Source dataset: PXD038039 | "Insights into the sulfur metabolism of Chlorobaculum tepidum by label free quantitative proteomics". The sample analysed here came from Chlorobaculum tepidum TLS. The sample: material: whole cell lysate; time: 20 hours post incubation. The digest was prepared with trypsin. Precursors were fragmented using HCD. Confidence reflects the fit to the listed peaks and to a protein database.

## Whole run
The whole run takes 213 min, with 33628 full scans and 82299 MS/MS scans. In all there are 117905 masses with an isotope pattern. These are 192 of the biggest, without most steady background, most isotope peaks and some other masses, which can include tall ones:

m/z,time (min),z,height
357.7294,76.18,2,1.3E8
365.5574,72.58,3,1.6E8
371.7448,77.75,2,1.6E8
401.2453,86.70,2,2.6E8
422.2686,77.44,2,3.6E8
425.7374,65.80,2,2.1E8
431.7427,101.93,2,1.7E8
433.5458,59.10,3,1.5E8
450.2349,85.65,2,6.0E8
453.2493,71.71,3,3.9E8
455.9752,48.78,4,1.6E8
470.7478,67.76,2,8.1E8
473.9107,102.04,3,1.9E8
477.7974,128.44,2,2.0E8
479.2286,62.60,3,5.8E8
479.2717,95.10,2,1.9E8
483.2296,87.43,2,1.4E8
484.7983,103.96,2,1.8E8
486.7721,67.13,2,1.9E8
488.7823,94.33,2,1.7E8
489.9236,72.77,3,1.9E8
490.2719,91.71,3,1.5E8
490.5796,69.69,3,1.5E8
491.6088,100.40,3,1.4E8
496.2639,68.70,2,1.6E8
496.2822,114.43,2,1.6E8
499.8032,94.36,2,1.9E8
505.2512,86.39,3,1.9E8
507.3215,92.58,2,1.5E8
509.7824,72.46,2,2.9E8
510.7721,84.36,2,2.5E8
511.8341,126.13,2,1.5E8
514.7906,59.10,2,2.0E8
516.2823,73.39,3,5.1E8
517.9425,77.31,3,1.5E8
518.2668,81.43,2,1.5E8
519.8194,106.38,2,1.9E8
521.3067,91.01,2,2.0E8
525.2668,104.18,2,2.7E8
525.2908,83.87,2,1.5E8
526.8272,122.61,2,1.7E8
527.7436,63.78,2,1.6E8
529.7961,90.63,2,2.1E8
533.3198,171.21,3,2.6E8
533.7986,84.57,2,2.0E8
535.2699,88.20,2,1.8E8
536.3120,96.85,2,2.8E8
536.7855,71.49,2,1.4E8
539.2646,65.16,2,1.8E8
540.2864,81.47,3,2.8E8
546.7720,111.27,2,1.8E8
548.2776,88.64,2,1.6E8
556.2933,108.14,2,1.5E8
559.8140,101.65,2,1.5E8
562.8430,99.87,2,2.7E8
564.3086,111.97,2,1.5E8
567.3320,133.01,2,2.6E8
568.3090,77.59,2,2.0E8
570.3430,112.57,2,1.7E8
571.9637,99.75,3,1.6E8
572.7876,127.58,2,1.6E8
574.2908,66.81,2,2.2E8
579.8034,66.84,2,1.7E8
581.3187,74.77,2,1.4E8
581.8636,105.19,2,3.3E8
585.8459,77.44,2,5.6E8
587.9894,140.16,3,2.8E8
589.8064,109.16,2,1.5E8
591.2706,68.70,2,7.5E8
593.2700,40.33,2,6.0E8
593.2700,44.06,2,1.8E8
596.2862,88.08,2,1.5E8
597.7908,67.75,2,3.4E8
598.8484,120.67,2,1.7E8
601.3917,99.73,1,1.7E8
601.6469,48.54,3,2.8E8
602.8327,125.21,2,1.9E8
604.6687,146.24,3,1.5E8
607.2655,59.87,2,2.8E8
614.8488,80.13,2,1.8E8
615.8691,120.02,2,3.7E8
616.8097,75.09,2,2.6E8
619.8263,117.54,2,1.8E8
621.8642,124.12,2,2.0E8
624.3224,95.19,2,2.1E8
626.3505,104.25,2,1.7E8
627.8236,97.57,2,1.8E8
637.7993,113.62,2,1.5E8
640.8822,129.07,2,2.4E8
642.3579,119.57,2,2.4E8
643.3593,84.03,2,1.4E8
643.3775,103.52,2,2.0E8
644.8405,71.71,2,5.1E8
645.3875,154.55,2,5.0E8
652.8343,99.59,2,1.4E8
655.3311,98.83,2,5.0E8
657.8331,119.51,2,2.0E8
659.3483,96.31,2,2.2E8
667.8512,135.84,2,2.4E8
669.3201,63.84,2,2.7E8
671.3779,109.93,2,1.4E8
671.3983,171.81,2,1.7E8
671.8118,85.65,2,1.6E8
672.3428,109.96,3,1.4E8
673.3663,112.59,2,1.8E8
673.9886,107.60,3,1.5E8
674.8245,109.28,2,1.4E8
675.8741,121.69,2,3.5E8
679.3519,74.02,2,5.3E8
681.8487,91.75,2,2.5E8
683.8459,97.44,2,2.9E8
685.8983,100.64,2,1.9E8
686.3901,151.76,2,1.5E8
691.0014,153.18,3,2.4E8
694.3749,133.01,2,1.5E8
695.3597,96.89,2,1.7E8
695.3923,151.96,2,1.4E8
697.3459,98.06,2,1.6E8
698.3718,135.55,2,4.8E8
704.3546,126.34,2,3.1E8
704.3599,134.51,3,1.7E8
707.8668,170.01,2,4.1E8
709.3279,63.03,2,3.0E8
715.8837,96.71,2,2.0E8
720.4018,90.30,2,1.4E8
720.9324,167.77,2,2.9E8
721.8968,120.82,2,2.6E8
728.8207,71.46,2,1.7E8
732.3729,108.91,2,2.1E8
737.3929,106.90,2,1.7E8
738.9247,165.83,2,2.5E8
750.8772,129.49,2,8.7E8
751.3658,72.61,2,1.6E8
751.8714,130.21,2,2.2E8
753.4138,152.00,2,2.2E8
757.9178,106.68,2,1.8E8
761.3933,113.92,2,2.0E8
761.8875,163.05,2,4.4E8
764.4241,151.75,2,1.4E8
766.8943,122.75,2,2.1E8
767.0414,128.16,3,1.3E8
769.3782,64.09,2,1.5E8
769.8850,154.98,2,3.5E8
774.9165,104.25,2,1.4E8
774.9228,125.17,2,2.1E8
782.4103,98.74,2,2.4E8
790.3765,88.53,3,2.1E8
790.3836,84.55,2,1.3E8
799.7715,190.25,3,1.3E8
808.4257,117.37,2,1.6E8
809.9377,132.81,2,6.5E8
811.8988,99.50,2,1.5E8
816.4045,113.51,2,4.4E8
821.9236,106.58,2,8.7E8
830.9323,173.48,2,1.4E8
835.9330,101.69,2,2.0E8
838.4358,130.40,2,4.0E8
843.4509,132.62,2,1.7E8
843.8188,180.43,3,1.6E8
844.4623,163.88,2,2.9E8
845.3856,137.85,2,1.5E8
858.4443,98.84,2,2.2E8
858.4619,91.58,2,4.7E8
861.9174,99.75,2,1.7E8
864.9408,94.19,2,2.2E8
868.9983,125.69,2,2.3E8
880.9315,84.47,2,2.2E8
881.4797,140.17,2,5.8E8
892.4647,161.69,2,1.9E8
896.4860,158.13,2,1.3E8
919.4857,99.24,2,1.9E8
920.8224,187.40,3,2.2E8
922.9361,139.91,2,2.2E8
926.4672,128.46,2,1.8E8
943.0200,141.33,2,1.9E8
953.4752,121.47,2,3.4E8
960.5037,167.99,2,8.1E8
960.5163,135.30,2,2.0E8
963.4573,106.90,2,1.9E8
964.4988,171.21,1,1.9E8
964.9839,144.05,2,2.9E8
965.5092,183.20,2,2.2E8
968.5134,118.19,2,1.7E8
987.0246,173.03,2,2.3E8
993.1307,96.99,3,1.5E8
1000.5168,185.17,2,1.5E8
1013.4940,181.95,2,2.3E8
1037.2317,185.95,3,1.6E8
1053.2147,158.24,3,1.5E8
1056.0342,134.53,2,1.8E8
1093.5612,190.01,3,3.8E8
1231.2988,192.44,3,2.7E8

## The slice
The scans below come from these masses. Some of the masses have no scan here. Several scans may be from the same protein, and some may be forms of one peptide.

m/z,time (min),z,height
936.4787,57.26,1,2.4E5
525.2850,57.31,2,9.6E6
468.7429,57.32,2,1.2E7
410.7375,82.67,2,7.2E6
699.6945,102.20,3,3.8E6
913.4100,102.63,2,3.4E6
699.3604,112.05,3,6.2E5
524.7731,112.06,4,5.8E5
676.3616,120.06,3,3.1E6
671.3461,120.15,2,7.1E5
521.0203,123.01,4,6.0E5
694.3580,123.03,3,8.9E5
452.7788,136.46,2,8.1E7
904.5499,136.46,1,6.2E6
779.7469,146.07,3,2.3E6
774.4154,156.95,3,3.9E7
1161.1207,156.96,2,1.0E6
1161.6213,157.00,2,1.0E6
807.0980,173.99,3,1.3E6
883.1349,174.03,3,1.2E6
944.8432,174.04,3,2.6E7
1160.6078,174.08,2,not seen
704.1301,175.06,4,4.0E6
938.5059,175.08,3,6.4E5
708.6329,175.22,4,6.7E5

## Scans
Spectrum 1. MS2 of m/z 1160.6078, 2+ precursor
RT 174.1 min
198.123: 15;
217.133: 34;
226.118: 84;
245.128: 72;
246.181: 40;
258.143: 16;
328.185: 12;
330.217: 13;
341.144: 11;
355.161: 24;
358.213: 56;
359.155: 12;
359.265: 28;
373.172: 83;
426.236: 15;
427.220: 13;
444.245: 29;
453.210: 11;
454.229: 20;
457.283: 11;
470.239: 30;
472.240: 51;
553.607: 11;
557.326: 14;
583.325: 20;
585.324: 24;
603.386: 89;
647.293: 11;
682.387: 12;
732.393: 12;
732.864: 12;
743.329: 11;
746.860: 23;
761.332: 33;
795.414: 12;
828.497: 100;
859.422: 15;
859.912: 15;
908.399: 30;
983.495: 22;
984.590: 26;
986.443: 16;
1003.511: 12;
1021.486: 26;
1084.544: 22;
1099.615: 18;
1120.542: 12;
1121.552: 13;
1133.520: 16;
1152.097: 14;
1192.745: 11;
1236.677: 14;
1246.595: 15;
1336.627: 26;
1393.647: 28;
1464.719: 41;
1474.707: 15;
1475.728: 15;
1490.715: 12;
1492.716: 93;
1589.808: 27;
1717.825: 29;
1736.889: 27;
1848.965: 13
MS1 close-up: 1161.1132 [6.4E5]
Annotation: 246.181: y2 | 359.265: y3 | 603.386: y5 | 828.497: y7 | 984.590: y9 | 1099.615: y10 | 1236.677: y11 | 1848.965: y17 | 258.143: b3 | 373.172: b4 | 472.240: b5 | 585.324: b6 | 732.393: b7 | 983.495: b10 | 1084.544: b11 | 1336.627: b13 | 1393.647: b14 | 1492.716: b15 | 746.860: b15^2+ | 1717.825: b17 | 859.422: b17^2+ | 355.161: b4-H2O | 454.229: b5-H2O | 1474.707: b15-H2O | 444.245: a5 | 557.326: a6 | 1464.719: a15 | 1152.097: precursor-NH3^2+ | 198.123: int PQ-CO | 217.133: int PF-CO | 226.118: int PQ | 245.128: int PF | 328.185: int IDV | 358.213: int PFI | 457.283: int PFIV | 470.239: int PQPF | 583.325: int PQPFI | 682.387: int PQPFIV
Possible peptides:
1. SGIDVIFGGHTHDGVPQPFIVK [very high]
From: Sulfur oxidation protein SoxB (soxB, Q8KDM5)

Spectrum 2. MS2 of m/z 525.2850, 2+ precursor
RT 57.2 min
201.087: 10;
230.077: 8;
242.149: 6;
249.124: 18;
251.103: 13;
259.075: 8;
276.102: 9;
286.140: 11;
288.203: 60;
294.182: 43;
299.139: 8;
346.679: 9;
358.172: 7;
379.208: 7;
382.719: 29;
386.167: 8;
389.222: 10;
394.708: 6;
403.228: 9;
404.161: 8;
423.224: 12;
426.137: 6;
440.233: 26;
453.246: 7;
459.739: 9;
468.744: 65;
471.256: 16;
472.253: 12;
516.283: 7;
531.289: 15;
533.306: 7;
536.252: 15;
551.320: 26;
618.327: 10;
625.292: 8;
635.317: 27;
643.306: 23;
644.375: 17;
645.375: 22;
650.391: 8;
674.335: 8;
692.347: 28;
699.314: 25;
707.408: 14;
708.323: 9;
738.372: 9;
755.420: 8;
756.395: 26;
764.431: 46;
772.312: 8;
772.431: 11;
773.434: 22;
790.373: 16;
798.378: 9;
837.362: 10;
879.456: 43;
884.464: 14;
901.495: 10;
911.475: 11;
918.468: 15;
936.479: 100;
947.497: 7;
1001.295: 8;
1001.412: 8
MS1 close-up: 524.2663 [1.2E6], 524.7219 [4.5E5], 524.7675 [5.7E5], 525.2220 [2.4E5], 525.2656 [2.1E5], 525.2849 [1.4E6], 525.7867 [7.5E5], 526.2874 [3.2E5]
Annotation: 294.182: y2 | 423.224: y3 | 551.320: y4 | 650.391: y5 | 707.408: y6 | 764.431: y7 | 382.719: y7^2+ | 879.456: y8 | 440.233: y8^2+ | 936.479: y9 | 468.744: y9^2+ | 286.140: b3 | 756.395: b8 | 533.306: y4-H2O | 918.468: y9-H2O | 459.739: y9-H2O^2+ | 738.372: b8-H2O | 516.283: precursor-H2O^2+ | 230.077: int GDG
Possible peptides:
1. LGDGGVKEFK [very high]
From: Sulfur oxidation protein SoxB (soxB, Q8KDM5)
Probable second peptide in the scan: M(ox)QQLQDLR/2 at m/z 524.27, with 276.102: b2 | 288.203: y2 | 403.228: y3 | 404.161: b3 | 531.289: y4 | 644.375: y5 | 772.431: y6

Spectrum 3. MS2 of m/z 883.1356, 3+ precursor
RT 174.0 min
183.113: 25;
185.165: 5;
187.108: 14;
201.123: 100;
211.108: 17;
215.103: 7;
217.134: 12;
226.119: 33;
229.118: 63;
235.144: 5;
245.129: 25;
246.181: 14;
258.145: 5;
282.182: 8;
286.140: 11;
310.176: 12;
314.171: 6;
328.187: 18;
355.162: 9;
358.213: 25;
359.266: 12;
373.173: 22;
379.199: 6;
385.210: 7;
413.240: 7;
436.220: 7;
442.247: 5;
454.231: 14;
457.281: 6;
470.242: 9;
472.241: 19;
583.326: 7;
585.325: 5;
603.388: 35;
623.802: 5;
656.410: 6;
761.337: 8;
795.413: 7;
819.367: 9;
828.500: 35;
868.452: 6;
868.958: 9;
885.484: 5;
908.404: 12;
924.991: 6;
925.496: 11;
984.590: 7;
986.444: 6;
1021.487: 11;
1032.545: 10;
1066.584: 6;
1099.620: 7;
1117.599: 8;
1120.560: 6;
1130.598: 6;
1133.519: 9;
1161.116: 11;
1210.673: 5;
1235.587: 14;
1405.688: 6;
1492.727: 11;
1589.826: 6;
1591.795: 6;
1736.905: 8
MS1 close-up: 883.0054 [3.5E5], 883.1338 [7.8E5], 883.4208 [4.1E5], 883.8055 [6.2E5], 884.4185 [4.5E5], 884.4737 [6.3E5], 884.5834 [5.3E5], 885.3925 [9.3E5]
Against scan 1, the neutral mass is about 327.18 Da heavier. The peaks in common include that scan's y2, y3, y5, y7, y9 and y10. Shifted by that mass: scan 1's b3 to 585.325 (b6 here).
Annotation: 246.181: y2 | 359.266: y3 | 603.388: y5 | 828.500: y7 | 984.590: y9 | 1099.620: y10 | 868.452: y16^2+ | 924.991: y17^2+ | 229.118: b2 | 328.187: b3 | 472.241: b5 | 585.325: b6 | 211.108: b2-H2O | 310.176: b3-H2O | 454.231: b5-H2O | 201.123: a2 | 187.108: int VS | 215.103: int DV | 217.134: int PF-CO | 226.119: int PQ | 245.129: int PF | 258.145: int SGI | 286.140: int GID | 358.213: int PFI | 373.173: int SGID | 385.210: int GIDV | 457.281: int PFIV | 470.242: int PQPF | 583.326: int PQPFI | 868.958: y16^2+ 13C | 925.496: y17^2+ 13C
Possible peptides:
1. EVVSGIDVIFGGHTHDGVPQPFIVK [very high]
From: Sulfur oxidation protein SoxB (soxB, Q8KDM5)

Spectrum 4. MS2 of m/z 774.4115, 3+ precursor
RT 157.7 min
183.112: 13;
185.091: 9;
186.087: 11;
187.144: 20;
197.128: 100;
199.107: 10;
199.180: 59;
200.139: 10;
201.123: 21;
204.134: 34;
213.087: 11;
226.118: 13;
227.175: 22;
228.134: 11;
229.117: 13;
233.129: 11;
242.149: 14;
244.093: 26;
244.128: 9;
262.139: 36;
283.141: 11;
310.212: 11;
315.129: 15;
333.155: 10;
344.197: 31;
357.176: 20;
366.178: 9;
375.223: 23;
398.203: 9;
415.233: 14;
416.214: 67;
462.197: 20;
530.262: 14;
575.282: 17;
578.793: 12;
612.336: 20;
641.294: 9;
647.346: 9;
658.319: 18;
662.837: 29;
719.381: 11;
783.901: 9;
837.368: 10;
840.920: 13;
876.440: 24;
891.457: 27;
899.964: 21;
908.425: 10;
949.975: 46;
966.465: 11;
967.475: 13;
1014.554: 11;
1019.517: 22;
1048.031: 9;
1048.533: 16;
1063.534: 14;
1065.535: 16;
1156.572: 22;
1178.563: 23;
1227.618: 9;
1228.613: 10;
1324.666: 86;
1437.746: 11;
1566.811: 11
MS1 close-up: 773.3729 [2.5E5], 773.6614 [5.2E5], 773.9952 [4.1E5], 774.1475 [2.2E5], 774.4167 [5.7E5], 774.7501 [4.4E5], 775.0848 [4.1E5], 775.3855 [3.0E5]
Annotation: 262.139: y2 | 375.223: y3 | 891.457: y8 | 1019.517: y9 | 1156.572: y10 | 578.793: y10^2+ | 1227.618: y11 | 1324.666: y12 | 662.837: y12^2+ | 1437.746: y13 | 719.381: y13^2+ | 783.901: y14^2+ | 840.920: y15^2+ | 876.440: y16^2+ | 949.975: y17^2+ | 1048.031: y19^2+ | 227.175: b2 | 244.128: y2-H2O | 199.180: a2 | 310.212: int LPV | 315.129: int ANE | 333.155: int FAN | 344.197: int PVF | 357.176: int NEL | 415.233: int PVFA | 462.197: int FANE | 658.319: int PVFANE | 1048.533: y19^2+ 13C | 1228.613: y11 13C
Possible peptides:
1. LLPVFANELPAHQGMQSLIDK [high]
From: Sulfur oxidation protein SoxB (soxB, Q8KDM5)

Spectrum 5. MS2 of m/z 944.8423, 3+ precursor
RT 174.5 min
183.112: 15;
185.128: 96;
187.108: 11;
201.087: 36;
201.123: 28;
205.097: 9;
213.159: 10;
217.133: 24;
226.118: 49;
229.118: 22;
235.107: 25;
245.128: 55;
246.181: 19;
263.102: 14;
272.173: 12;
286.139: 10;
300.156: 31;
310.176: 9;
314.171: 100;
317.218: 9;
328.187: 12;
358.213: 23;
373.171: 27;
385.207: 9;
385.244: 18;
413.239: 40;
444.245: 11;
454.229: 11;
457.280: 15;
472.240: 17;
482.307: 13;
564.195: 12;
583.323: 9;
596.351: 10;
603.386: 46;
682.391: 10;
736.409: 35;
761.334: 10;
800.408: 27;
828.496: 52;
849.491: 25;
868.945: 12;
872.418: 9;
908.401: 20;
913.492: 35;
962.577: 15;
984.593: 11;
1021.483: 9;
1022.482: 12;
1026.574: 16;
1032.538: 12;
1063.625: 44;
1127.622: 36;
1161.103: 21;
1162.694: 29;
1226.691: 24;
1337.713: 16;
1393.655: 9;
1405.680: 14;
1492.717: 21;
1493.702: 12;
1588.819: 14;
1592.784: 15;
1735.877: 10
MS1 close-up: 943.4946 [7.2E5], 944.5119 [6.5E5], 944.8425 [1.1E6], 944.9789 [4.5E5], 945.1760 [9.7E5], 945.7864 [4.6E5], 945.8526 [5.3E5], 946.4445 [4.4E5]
Annotation: 246.181: y2 | 603.386: y5 | 828.496: y7 | 984.593: y9 | 1337.713: y12 | 1588.819: y15 | 1735.877: y16 | 185.128: b2 | 314.171: b3 | 413.239: b4 | 385.244: a4 | 286.139: int GID | 300.156: int AEV | 310.176: int EVV-H2O | 328.187: int EVV | 358.213: int PFI | 373.171: int SGID | 385.207: int GIDV | 457.280: int PFIV | 583.323: int PQPFI | 682.391: int PQPFIV
Possible peptides:
1. LAEVVSGIDVIFGGHTHDGVPQPFIVK with an M+1 precursor [high]
From: Sulfur oxidation protein SoxB (soxB, Q8KDM5)

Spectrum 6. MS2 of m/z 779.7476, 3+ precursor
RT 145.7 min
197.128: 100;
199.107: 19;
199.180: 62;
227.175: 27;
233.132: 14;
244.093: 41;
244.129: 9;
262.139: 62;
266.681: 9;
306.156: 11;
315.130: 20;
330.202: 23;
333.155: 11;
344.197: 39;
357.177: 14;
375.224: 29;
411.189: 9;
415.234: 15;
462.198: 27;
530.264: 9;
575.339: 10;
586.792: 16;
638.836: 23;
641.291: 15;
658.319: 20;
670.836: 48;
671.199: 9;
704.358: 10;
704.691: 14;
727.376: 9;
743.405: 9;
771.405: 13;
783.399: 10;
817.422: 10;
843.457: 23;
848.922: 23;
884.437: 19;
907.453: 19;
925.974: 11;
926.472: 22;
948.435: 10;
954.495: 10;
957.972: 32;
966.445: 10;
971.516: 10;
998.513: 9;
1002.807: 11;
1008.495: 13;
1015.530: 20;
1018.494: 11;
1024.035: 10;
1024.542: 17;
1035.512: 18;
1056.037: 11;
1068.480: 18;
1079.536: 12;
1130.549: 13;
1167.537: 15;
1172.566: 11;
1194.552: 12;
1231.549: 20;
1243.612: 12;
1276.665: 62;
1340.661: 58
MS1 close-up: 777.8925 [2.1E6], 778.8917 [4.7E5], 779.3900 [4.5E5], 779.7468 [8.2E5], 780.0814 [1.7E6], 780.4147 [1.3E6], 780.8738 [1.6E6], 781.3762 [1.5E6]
Against scan 4, the neutral mass is about 16.01 Da heavier. The peaks in common include scan 4's b2, y2 and y3. Moved by the same mass, divided by the ion's charge: that scan's y8 to 907.453, y9 to 1035.512, y10 to 1172.566, y10^2+ to 586.792, y11 to 1243.612.
Annotation: 262.139: y2 | 375.224: y3 | 575.339: y5 | 907.453: y8 | 1035.512: y9 | 1172.566: y10 | 586.792: y10^2+ | 1243.612: y11 | 1340.661: y12 | 670.836: y12^2+ | 727.376: y13^2+ | 848.922: y15^2+ | 884.437: y16^2+ | 957.972: y17^2+ | 1056.037: y19^2+ | 704.358: y19^3+ | 227.175: b2 | 244.129: y2-H2O | 843.457: y8-CH4SO | 971.516: y9-CH4SO | 1018.494: y9-NH3 | 1276.665: y12-CH4SO | 638.836: y12-CH4SO^2+ | 925.974: y17-CH4SO^2+ | 1024.035: y19-CH4SO^2+ | 199.180: a2 | 306.156: int PAH | 315.130: int ANE | 333.155: int FAN | 344.197: int PVF | 357.177: int NEL | 415.234: int PVFA | 462.198: int FANE | 658.319: int PVFANE | 704.691: y19^3+ 13C | 926.472: y17-CH4SO^2+ 13C | 1024.542: y19-CH4SO^2+ 13C
Possible peptides:
1. LLPVFANELPAHQGM(ox)QSLIDK [very high]
From: Sulfur oxidation protein SoxB (soxB, Q8KDM5)

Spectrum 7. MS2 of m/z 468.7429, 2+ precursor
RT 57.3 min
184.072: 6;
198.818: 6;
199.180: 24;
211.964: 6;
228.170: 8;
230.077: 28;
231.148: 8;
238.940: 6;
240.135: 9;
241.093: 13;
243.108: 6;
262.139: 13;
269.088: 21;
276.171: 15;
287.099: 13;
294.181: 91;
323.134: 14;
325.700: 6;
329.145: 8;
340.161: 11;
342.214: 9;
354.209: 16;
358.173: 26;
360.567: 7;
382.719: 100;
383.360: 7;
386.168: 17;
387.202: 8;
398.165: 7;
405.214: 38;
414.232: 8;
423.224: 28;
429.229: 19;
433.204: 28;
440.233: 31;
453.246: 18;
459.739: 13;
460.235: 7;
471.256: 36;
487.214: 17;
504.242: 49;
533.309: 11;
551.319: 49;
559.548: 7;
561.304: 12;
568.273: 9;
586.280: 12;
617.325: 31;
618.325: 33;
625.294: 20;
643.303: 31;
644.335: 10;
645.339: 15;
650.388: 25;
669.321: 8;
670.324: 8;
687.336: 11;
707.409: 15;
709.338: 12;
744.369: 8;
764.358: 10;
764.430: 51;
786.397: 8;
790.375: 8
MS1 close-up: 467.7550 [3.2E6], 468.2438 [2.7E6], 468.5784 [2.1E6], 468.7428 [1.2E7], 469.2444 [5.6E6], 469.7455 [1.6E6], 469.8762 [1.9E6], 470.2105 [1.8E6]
Compared with scan 2, the neutral mass is about 113.08 Da lighter. The two peak together, so the shorter may have broken off the longer in the ion source. Shared peaks include scan 2's y2, y3, y4, y5, y6, y7, y7^2+ and y8^2+. Moved by the same mass: that scan's b8 to 643.303 (b7 here).
Annotation: 294.181: y2 | 423.224: y3 | 551.319: y4 | 650.388: y5 | 325.700: y5^2+ | 707.409: y6 | 354.209: y6^2+ | 764.430: y7 | 382.719: y7^2+ | 440.233: y8^2+ | 230.077: b3 | 287.099: b4 | 386.168: b5 | 643.303: b7 | 790.375: b8 | 276.171: y2-H2O | 405.214: y3-H2O | 533.309: y4-H2O | 269.088: b4-H2O | 625.294: b7-H2O | 358.173: a5 | 459.739: precursor-H2O^2+ | 460.235: precursor-NH3^2+ | 228.170: int VK | 329.145: int DGGV | 342.214: int GGVK | 414.232: int GVKE
Possible peptides:
1. GDGGVKEFK [very high]
From: Sulfur oxidation protein SoxB (soxB, Q8KDM5)

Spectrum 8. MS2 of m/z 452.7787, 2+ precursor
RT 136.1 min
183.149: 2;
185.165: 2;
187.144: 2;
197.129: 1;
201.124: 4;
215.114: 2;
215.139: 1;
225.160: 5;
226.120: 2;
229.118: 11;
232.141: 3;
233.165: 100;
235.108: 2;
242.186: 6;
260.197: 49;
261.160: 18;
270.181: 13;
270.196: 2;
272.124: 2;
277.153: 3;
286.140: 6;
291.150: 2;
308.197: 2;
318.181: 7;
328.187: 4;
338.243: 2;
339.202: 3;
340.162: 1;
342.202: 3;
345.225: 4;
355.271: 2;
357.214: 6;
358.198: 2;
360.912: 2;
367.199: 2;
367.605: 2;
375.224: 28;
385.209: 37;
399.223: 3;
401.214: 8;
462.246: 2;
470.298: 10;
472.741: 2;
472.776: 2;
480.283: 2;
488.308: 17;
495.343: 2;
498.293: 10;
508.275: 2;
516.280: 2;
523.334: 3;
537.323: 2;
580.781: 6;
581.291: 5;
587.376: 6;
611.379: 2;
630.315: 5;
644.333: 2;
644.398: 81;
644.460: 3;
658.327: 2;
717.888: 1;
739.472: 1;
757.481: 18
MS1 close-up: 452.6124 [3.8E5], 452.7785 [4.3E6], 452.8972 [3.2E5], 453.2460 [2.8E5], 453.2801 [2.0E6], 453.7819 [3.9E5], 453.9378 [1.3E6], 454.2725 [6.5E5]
Annotation: 260.197: y2 | 375.224: y3 | 488.308: y4 | 587.376: y5 | 644.398: y6 | 757.481: y7 | 261.160: b2 | 318.181: b3 | 242.186: y2-H2O | 357.214: y3-H2O | 358.198: y3-NH3 | 470.298: y4-H2O | 739.472: y7-H2O | 233.165: a2 | 201.124: int ID-CO | 229.118: int ID | 270.181: int LGV | 328.187: int VID | 342.202: int IDL | 385.209: int GVID
Possible peptides:
1. FLGVIDLK [very high]
From: Sulfur oxidation protein SoxB (soxB, Q8KDM5)

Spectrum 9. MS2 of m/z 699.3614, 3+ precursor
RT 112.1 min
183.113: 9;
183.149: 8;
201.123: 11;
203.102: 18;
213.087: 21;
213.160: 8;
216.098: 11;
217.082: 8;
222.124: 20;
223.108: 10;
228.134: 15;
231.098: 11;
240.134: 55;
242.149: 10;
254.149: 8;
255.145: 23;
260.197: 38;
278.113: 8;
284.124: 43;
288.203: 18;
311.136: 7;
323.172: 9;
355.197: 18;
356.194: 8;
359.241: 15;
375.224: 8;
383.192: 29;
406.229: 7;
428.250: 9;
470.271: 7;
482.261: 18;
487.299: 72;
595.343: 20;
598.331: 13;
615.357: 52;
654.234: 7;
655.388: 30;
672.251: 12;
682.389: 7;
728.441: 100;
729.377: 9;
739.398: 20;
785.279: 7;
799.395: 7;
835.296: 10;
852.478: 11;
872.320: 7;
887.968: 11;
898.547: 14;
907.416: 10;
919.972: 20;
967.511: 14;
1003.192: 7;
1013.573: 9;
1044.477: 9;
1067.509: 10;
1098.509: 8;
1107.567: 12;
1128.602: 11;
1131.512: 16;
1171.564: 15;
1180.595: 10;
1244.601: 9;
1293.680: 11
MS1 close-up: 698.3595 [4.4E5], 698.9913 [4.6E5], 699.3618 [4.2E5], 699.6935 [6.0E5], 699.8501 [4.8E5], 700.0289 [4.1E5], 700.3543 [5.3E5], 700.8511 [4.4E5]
Annotation: 260.197: y2 | 375.224: y3 | 907.416: y8 | 1044.477: y9 | 1131.512: y10 | 1244.601: y11 | 919.972: y17^2+ | 355.197: b3 | 739.398: b7 | 852.478: b8 | 729.377: y7-CH4SO | 1067.509: y10-CH4SO | 1180.595: y11-CH4SO | 1293.680: y12-CH4SO | 887.968: y17-CH4SO^2+ | 240.134: b2-H2O | 284.124: int PDA | 383.192: int PDAV | 482.261: int PDAVV | 595.343: int PDAVVL
Possible peptides:
1. EKPDAVVLISHNGM(ox)DVDIK [very high]
From: Sulfur oxidation protein SoxB (soxB, Q8KDM5)

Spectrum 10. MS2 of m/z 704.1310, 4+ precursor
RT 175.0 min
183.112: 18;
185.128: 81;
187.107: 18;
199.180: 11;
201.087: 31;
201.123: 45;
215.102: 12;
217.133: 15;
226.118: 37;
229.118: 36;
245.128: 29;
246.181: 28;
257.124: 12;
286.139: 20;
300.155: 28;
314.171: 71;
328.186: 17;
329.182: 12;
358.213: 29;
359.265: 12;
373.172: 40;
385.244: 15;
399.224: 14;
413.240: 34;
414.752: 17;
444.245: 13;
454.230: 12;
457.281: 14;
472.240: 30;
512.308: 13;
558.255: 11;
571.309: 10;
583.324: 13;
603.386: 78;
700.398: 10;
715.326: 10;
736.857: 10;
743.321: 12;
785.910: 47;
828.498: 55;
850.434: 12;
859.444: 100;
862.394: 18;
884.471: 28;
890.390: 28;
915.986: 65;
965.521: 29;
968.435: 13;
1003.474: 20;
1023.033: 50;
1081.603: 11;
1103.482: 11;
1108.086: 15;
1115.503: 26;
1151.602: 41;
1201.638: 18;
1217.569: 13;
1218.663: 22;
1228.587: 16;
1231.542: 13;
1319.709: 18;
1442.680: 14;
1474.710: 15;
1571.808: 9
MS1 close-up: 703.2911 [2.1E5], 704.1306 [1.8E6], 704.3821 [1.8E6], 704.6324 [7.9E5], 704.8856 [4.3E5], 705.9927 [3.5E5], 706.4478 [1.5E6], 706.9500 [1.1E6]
Compared with scan 3, this peptide measures about 166.11 Da heavier. Shared peaks include scan 3's y2, y3, y5 and y7.
Annotation: 246.181: y2 | 359.265: y3 | 603.386: y5 | 828.498: y7 | 414.752: y7^2+ | 1081.603: y10 | 1218.663: y11 | 1319.709: y12 | 785.910: y15^2+ | 859.444: y16^2+ | 915.986: y17^2+ | 965.521: y18^2+ | 1023.033: y19^2+ | 1108.086: y21^2+ | 1151.602: y22^2+ | 185.128: b2 | 314.171: b3 | 413.240: b4 | 512.308: b5 | 884.471: b9 | 1201.638: y11-NH3 | 850.434: y16-H2O^2+ | 385.244: a4 | 187.107: int VS | 201.087: int AE | 201.123: int EV-CO | 215.102: int DV | 217.133: int PF-CO | 226.118: int PQ | 229.118: int EV | 245.128: int PF | 286.139: int GID | 300.155: int AEV | 328.186: int EVV | 358.213: int PFI | 373.172: int SGID | 399.224: int AEVV | 457.281: int PFIV | 583.324: int PQPFI
Possible peptides:
1. LAEVVSGIDVIFGGHTHD(-h2o)GVPQPFIVK [high]
From: Sulfur oxidation protein SoxB (soxB, Q8KDM5)

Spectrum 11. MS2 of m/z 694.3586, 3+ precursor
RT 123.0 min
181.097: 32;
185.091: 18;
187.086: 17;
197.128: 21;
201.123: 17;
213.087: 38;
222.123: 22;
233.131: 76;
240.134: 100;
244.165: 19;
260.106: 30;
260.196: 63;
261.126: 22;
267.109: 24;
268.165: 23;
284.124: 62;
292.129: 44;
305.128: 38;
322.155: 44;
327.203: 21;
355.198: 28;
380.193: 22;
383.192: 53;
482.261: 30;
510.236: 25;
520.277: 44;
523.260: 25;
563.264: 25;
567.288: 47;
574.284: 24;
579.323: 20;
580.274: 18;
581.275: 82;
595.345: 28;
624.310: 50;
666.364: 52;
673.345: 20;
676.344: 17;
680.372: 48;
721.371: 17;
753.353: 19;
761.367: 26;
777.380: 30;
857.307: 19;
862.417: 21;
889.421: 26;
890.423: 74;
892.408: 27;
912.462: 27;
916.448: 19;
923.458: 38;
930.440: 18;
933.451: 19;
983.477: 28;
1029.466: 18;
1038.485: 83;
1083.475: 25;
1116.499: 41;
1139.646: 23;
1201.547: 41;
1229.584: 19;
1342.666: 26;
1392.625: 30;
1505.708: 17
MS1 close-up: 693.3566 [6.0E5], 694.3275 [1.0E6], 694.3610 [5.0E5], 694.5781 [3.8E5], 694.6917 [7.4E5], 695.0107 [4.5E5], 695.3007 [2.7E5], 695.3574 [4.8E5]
Relative to scan 9, the neutral mass is about 15.01 Da lighter. Shared peaks include that scan's b3 and y2. Shifted by that mass, divided by the ion's charge: that scan's y8 to 892.408, y9 to 1029.466, y10 to 1116.499, y11 to 1229.584, y17^2+ to 912.462.
Annotation: 260.196: y2 | 777.380: y7 | 892.408: y8 | 1029.466: y9 | 1116.499: y10 | 1229.584: y11 | 1342.666: y12 | 721.371: y13^2+ | 912.462: y17^2+ | 355.198: b3 | 380.193: y7-H2O^2+ | 240.134: b2-H2O | 327.203: a3 | 284.124: int PDA | 383.192: int PDAV | 482.261: int PDAVV | 595.345: int PDAVVL
Possible peptides:
1. EKPDAVVLISHN(deam)GMDVDIK [very high]
From: Sulfur oxidation protein SoxB (soxB, Q8KDM5)

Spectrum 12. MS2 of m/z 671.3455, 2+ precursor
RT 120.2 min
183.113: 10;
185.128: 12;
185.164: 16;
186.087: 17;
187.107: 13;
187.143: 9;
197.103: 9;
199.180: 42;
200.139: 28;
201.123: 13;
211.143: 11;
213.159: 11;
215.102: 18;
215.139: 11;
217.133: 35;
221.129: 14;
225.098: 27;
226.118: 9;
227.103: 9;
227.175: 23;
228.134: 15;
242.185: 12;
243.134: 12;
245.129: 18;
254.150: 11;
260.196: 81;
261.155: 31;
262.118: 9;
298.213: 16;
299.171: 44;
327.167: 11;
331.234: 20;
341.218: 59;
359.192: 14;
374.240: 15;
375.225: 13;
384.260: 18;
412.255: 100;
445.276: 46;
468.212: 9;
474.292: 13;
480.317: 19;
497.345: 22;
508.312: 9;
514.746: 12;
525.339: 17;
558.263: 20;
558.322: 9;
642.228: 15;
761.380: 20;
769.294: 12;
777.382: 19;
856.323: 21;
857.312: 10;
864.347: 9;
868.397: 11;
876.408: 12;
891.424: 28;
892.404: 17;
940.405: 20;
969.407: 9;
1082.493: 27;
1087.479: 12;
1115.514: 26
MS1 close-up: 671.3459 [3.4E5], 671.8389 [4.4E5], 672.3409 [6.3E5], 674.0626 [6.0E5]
Annotation: 260.196: y2 | 375.225: y3 | 474.292: y4 | 777.382: y7 | 891.424: y8 | 514.746: y9^2+ | 1115.514: y10 | 558.263: y10^2+ | 227.175: b2 | 868.397: b8 | 1082.493: b10 | 242.185: y2-H2O | 199.180: a2
Possible peptides:
1. LISHNGMDVDIK [very high]
From: Sulfur oxidation protein SoxB (soxB, Q8KDM5)

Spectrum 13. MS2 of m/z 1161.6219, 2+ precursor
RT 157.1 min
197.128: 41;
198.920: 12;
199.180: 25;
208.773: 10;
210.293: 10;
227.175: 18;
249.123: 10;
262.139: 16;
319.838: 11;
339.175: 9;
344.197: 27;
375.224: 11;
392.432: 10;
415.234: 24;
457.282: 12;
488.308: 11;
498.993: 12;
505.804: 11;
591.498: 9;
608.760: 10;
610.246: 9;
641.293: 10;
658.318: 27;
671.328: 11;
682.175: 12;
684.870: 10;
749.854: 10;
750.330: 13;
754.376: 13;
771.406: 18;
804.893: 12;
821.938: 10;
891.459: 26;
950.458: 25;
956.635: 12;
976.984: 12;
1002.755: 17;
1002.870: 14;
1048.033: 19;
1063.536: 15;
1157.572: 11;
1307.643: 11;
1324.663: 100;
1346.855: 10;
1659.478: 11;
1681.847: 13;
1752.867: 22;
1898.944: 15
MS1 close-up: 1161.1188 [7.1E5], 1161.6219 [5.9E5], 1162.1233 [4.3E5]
Annotation: 262.139: y2 | 375.224: y3 | 488.308: y4 | 891.459: y8 | 1324.663: y12 | 1898.944: y17 | 1048.033: y19^2+ | 227.175: b2 | 1307.643: y12-NH3 | 199.180: a2 | 344.197: int PVF | 415.234: int PVFA | 457.282: int LPVF | 658.318: int PVFANE
Possible peptides:
1. LLPVFANELPAHQGMQSLIDK with an M+1 precursor [high]
From: Sulfur oxidation protein SoxB (soxB, Q8KDM5)

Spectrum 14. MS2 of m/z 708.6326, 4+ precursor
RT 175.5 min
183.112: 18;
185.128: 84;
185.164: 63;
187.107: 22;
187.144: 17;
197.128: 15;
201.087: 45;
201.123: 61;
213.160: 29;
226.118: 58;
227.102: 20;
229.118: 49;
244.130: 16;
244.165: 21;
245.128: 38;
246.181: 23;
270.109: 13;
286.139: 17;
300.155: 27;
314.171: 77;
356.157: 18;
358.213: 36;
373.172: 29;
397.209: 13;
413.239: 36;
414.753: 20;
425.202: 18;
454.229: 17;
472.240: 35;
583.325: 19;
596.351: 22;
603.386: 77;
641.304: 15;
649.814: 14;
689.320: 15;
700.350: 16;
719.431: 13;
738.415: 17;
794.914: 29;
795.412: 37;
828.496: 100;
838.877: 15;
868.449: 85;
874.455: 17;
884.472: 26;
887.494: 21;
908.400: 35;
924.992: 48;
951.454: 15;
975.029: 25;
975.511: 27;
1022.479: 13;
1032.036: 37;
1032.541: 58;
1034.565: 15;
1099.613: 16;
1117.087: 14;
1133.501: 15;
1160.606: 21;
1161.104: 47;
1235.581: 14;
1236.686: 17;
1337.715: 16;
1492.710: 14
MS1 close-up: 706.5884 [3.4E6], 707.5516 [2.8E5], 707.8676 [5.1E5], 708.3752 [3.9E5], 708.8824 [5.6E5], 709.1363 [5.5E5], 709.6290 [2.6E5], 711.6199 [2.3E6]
Against scan 10, the neutral mass is about 18.01 Da heavier. The peaks in common include that scan's b2, b3, b4, b9, y2, y5, y7 and y7^2+. Shifted by that mass, divided by the ion's charge: scan 10's y10 to 1099.613, y12 to 1337.715, y15^2+ to 794.914, y16^2+ to 868.449, y17^2+ to 924.992.
Annotation: 246.181: y2 | 603.386: y5 | 828.496: y7 | 414.753: y7^2+ | 1099.613: y10 | 1337.715: y12 | 794.914: y15^2+ | 868.449: y16^2+ | 924.992: y17^2+ | 1032.036: y19^2+ | 1117.087: y21^2+ | 1160.606: y22^2+ | 185.128: b2 | 314.171: b3 | 413.239: b4 | 884.472: b9 | 226.118: int VSG-H2O | 244.130: int VSG | 286.139: int GID | 300.155: int AEV | 358.213: int PFI | 373.172: int SGID | 583.325: int PQPFI | 795.412: y15^2+ 13C | 1032.541: y19^2+ 13C | 1161.104: y22^2+ 13C
Possible peptides:
1. LAEVVSGIDVIFGGHTHDGVPQPFIVK [very high]
From: Sulfur oxidation protein SoxB (soxB, Q8KDM5)

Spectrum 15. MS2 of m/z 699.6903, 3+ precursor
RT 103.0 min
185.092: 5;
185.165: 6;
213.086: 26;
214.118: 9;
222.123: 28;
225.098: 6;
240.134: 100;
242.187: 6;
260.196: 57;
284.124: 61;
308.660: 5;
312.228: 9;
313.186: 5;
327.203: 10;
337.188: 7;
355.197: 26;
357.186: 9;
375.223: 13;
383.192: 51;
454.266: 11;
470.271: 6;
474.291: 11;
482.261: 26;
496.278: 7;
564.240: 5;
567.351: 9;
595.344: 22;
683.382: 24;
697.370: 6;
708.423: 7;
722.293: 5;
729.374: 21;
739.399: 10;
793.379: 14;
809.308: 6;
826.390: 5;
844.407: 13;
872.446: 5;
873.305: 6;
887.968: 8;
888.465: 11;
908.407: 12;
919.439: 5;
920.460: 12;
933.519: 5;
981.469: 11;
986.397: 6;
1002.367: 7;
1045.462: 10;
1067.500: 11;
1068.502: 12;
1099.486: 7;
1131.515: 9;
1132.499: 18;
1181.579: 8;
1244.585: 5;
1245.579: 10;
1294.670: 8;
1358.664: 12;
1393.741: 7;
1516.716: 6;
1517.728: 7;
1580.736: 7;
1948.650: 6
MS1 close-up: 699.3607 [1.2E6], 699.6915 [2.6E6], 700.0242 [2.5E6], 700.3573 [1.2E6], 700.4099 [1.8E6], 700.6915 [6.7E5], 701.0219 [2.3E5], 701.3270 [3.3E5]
Against scan 9, this peptide measures about 0.99 Da heavier. Recurring here: scan 9's b3, b7, y2 and y3. Moved by the same mass, divided by the ion's charge: that scan's y8 to 908.407, y9 to 1045.462, y10 to 1132.499, y11 to 1245.579, y17^2+ to 920.460.
Annotation: 260.196: y2 | 375.223: y3 | 474.291: y4 | 793.379: y7 | 908.407: y8 | 1045.462: y9 | 1132.499: y10 | 1245.579: y11 | 1358.664: y12 | 729.374: y13^2+ | 920.460: y17^2+ | 355.197: b3 | 739.399: b7 | 919.439: b17^2+ | 242.187: y2-H2O | 844.407: y8-CH4SO | 981.469: y9-CH4SO | 1068.502: y10-CH4SO | 1181.579: y11-CH4SO | 1294.670: y12-CH4SO | 1393.741: y13-CH4SO | 697.370: y13-CH4SO^2+ | 888.465: y17-CH4SO^2+ | 240.134: b2-H2O | 337.188: b3-H2O | 327.203: a3 | 284.124: int PDA | 312.228: int VVL | 383.192: int PDAV | 482.261: int PDAVV | 595.344: int PDAVVL
Possible peptides:
1. EKPDAVVLISHN(deam)GM(ox)DVDIK [very high]
From: Sulfur oxidation protein SoxB (soxB, Q8KDM5)

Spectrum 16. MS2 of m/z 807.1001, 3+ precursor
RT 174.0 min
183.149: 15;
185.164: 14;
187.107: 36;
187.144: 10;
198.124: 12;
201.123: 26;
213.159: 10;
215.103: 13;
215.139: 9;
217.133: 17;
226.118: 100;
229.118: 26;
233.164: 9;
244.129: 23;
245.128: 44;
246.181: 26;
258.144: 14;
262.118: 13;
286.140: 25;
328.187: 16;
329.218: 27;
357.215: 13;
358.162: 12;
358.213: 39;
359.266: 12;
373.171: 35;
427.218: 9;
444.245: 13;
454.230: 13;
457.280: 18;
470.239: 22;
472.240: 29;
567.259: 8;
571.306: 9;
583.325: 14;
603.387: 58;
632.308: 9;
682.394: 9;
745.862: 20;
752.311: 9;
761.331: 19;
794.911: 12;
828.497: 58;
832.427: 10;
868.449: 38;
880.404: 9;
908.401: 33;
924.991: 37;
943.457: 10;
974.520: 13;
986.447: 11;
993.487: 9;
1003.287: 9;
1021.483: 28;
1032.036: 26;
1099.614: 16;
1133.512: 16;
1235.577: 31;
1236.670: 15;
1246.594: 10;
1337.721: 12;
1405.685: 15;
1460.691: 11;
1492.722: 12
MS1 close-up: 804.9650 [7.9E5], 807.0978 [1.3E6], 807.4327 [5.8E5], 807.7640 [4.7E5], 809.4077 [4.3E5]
Compared with scan 1, this peptide measures about 99.08 Da heavier. Recurring here: scan 1's y2, y3, y5, y7, y10 and y11. Moved by the same mass: scan 1's b3 to 357.215 (b4 here), b4 to 472.240 (b5 here), b5 to 571.306 (b6 here), b14 to 1492.722 (b15 here).
Annotation: 246.181: y2 | 359.266: y3 | 603.387: y5 | 828.497: y7 | 1099.614: y10 | 1236.670: y11 | 1337.721: y12 | 794.911: y15^2+ | 868.449: y16^2+ | 924.991: y17^2+ | 974.520: y18^2+ | 1032.036: y19^2+ | 187.107: b2 | 244.129: b3 | 357.215: b4 | 472.240: b5 | 571.306: b6 | 1492.722: b15 | 226.118: b3-H2O | 454.230: b5-H2O | 329.218: a4 | 444.245: a5 | 185.164: int VI-CO | 201.123: int ID-CO | 213.159: int VI | 215.103: int DV | 217.133: int PF-CO | 229.118: int ID | 245.128: int PF | 258.144: int SGI | 262.118: int FGG | 286.140: int GID | 328.187: int IDV | 358.213: int PFI | 373.171: int SGID | 457.280: int PFIV | 470.239: int PQPF | 583.325: int PQPFI | 682.394: int PQPFIV
Possible peptides:
1. VSGIDVIFGGHTHDGVPQPFIVK [very high]
From: Sulfur oxidation protein SoxB (soxB, Q8KDM5)

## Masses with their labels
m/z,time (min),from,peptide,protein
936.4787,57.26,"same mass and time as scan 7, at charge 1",GDGGVKEFK,soxB
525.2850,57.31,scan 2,LGDGGVKEFK,soxB
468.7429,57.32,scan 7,GDGGVKEFK,soxB
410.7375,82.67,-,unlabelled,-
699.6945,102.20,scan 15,EKPDAVVLISHN(deam)GM(ox)DVDIK,soxB
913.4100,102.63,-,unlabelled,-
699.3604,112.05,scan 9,EKPDAVVLISHNGM(ox)DVDIK,soxB
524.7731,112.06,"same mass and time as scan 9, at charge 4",EKPDAVVLISHNGM(ox)DVDIK,soxB
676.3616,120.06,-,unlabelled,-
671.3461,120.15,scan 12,LISHNGMDVDIK,soxB
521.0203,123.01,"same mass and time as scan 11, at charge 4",EKPDAVVLISHN(deam)GMDVDIK,soxB
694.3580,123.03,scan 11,EKPDAVVLISHN(deam)GMDVDIK,soxB
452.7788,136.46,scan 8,FLGVIDLK,soxB
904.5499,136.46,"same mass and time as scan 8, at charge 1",FLGVIDLK,soxB
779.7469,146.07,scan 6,LLPVFANELPAHQGM(ox)QSLIDK,soxB
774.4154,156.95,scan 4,LLPVFANELPAHQGMQSLIDK,soxB
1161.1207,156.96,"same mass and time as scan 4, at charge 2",LLPVFANELPAHQGMQSLIDK,soxB
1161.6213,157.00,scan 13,LLPVFANELPAHQGMQSLIDK with an M+1 precursor,soxB
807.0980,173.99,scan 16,VSGIDVIFGGHTHDGVPQPFIVK,soxB
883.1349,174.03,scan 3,EVVSGIDVIFGGHTHDGVPQPFIVK,soxB
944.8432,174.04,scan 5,LAEVVSGIDVIFGGHTHDGVPQPFIVK with an M+1 precursor,soxB
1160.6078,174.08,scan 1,SGIDVIFGGHTHDGVPQPFIVK,soxB
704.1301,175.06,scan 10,LAEVVSGIDVIFGGHTHD(-h2o)GVPQPFIVK,soxB
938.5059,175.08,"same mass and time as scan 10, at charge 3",LAEVVSGIDVIFGGHTHD(-h2o)GVPQPFIVK,soxB
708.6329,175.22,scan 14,LAEVVSGIDVIFGGHTHDGVPQPFIVK,soxB

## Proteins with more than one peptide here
- Scans 1, 2, 3, 4, 5, 6, 7, 8, 9, 10, 11, 12, 13, 14, 15 and 16: 10 peptides of Sulfur oxidation protein SoxB (soxB, Q8KDM5). These scans cover residues 310-355, 372-389 and 392-412 of its 616 residues.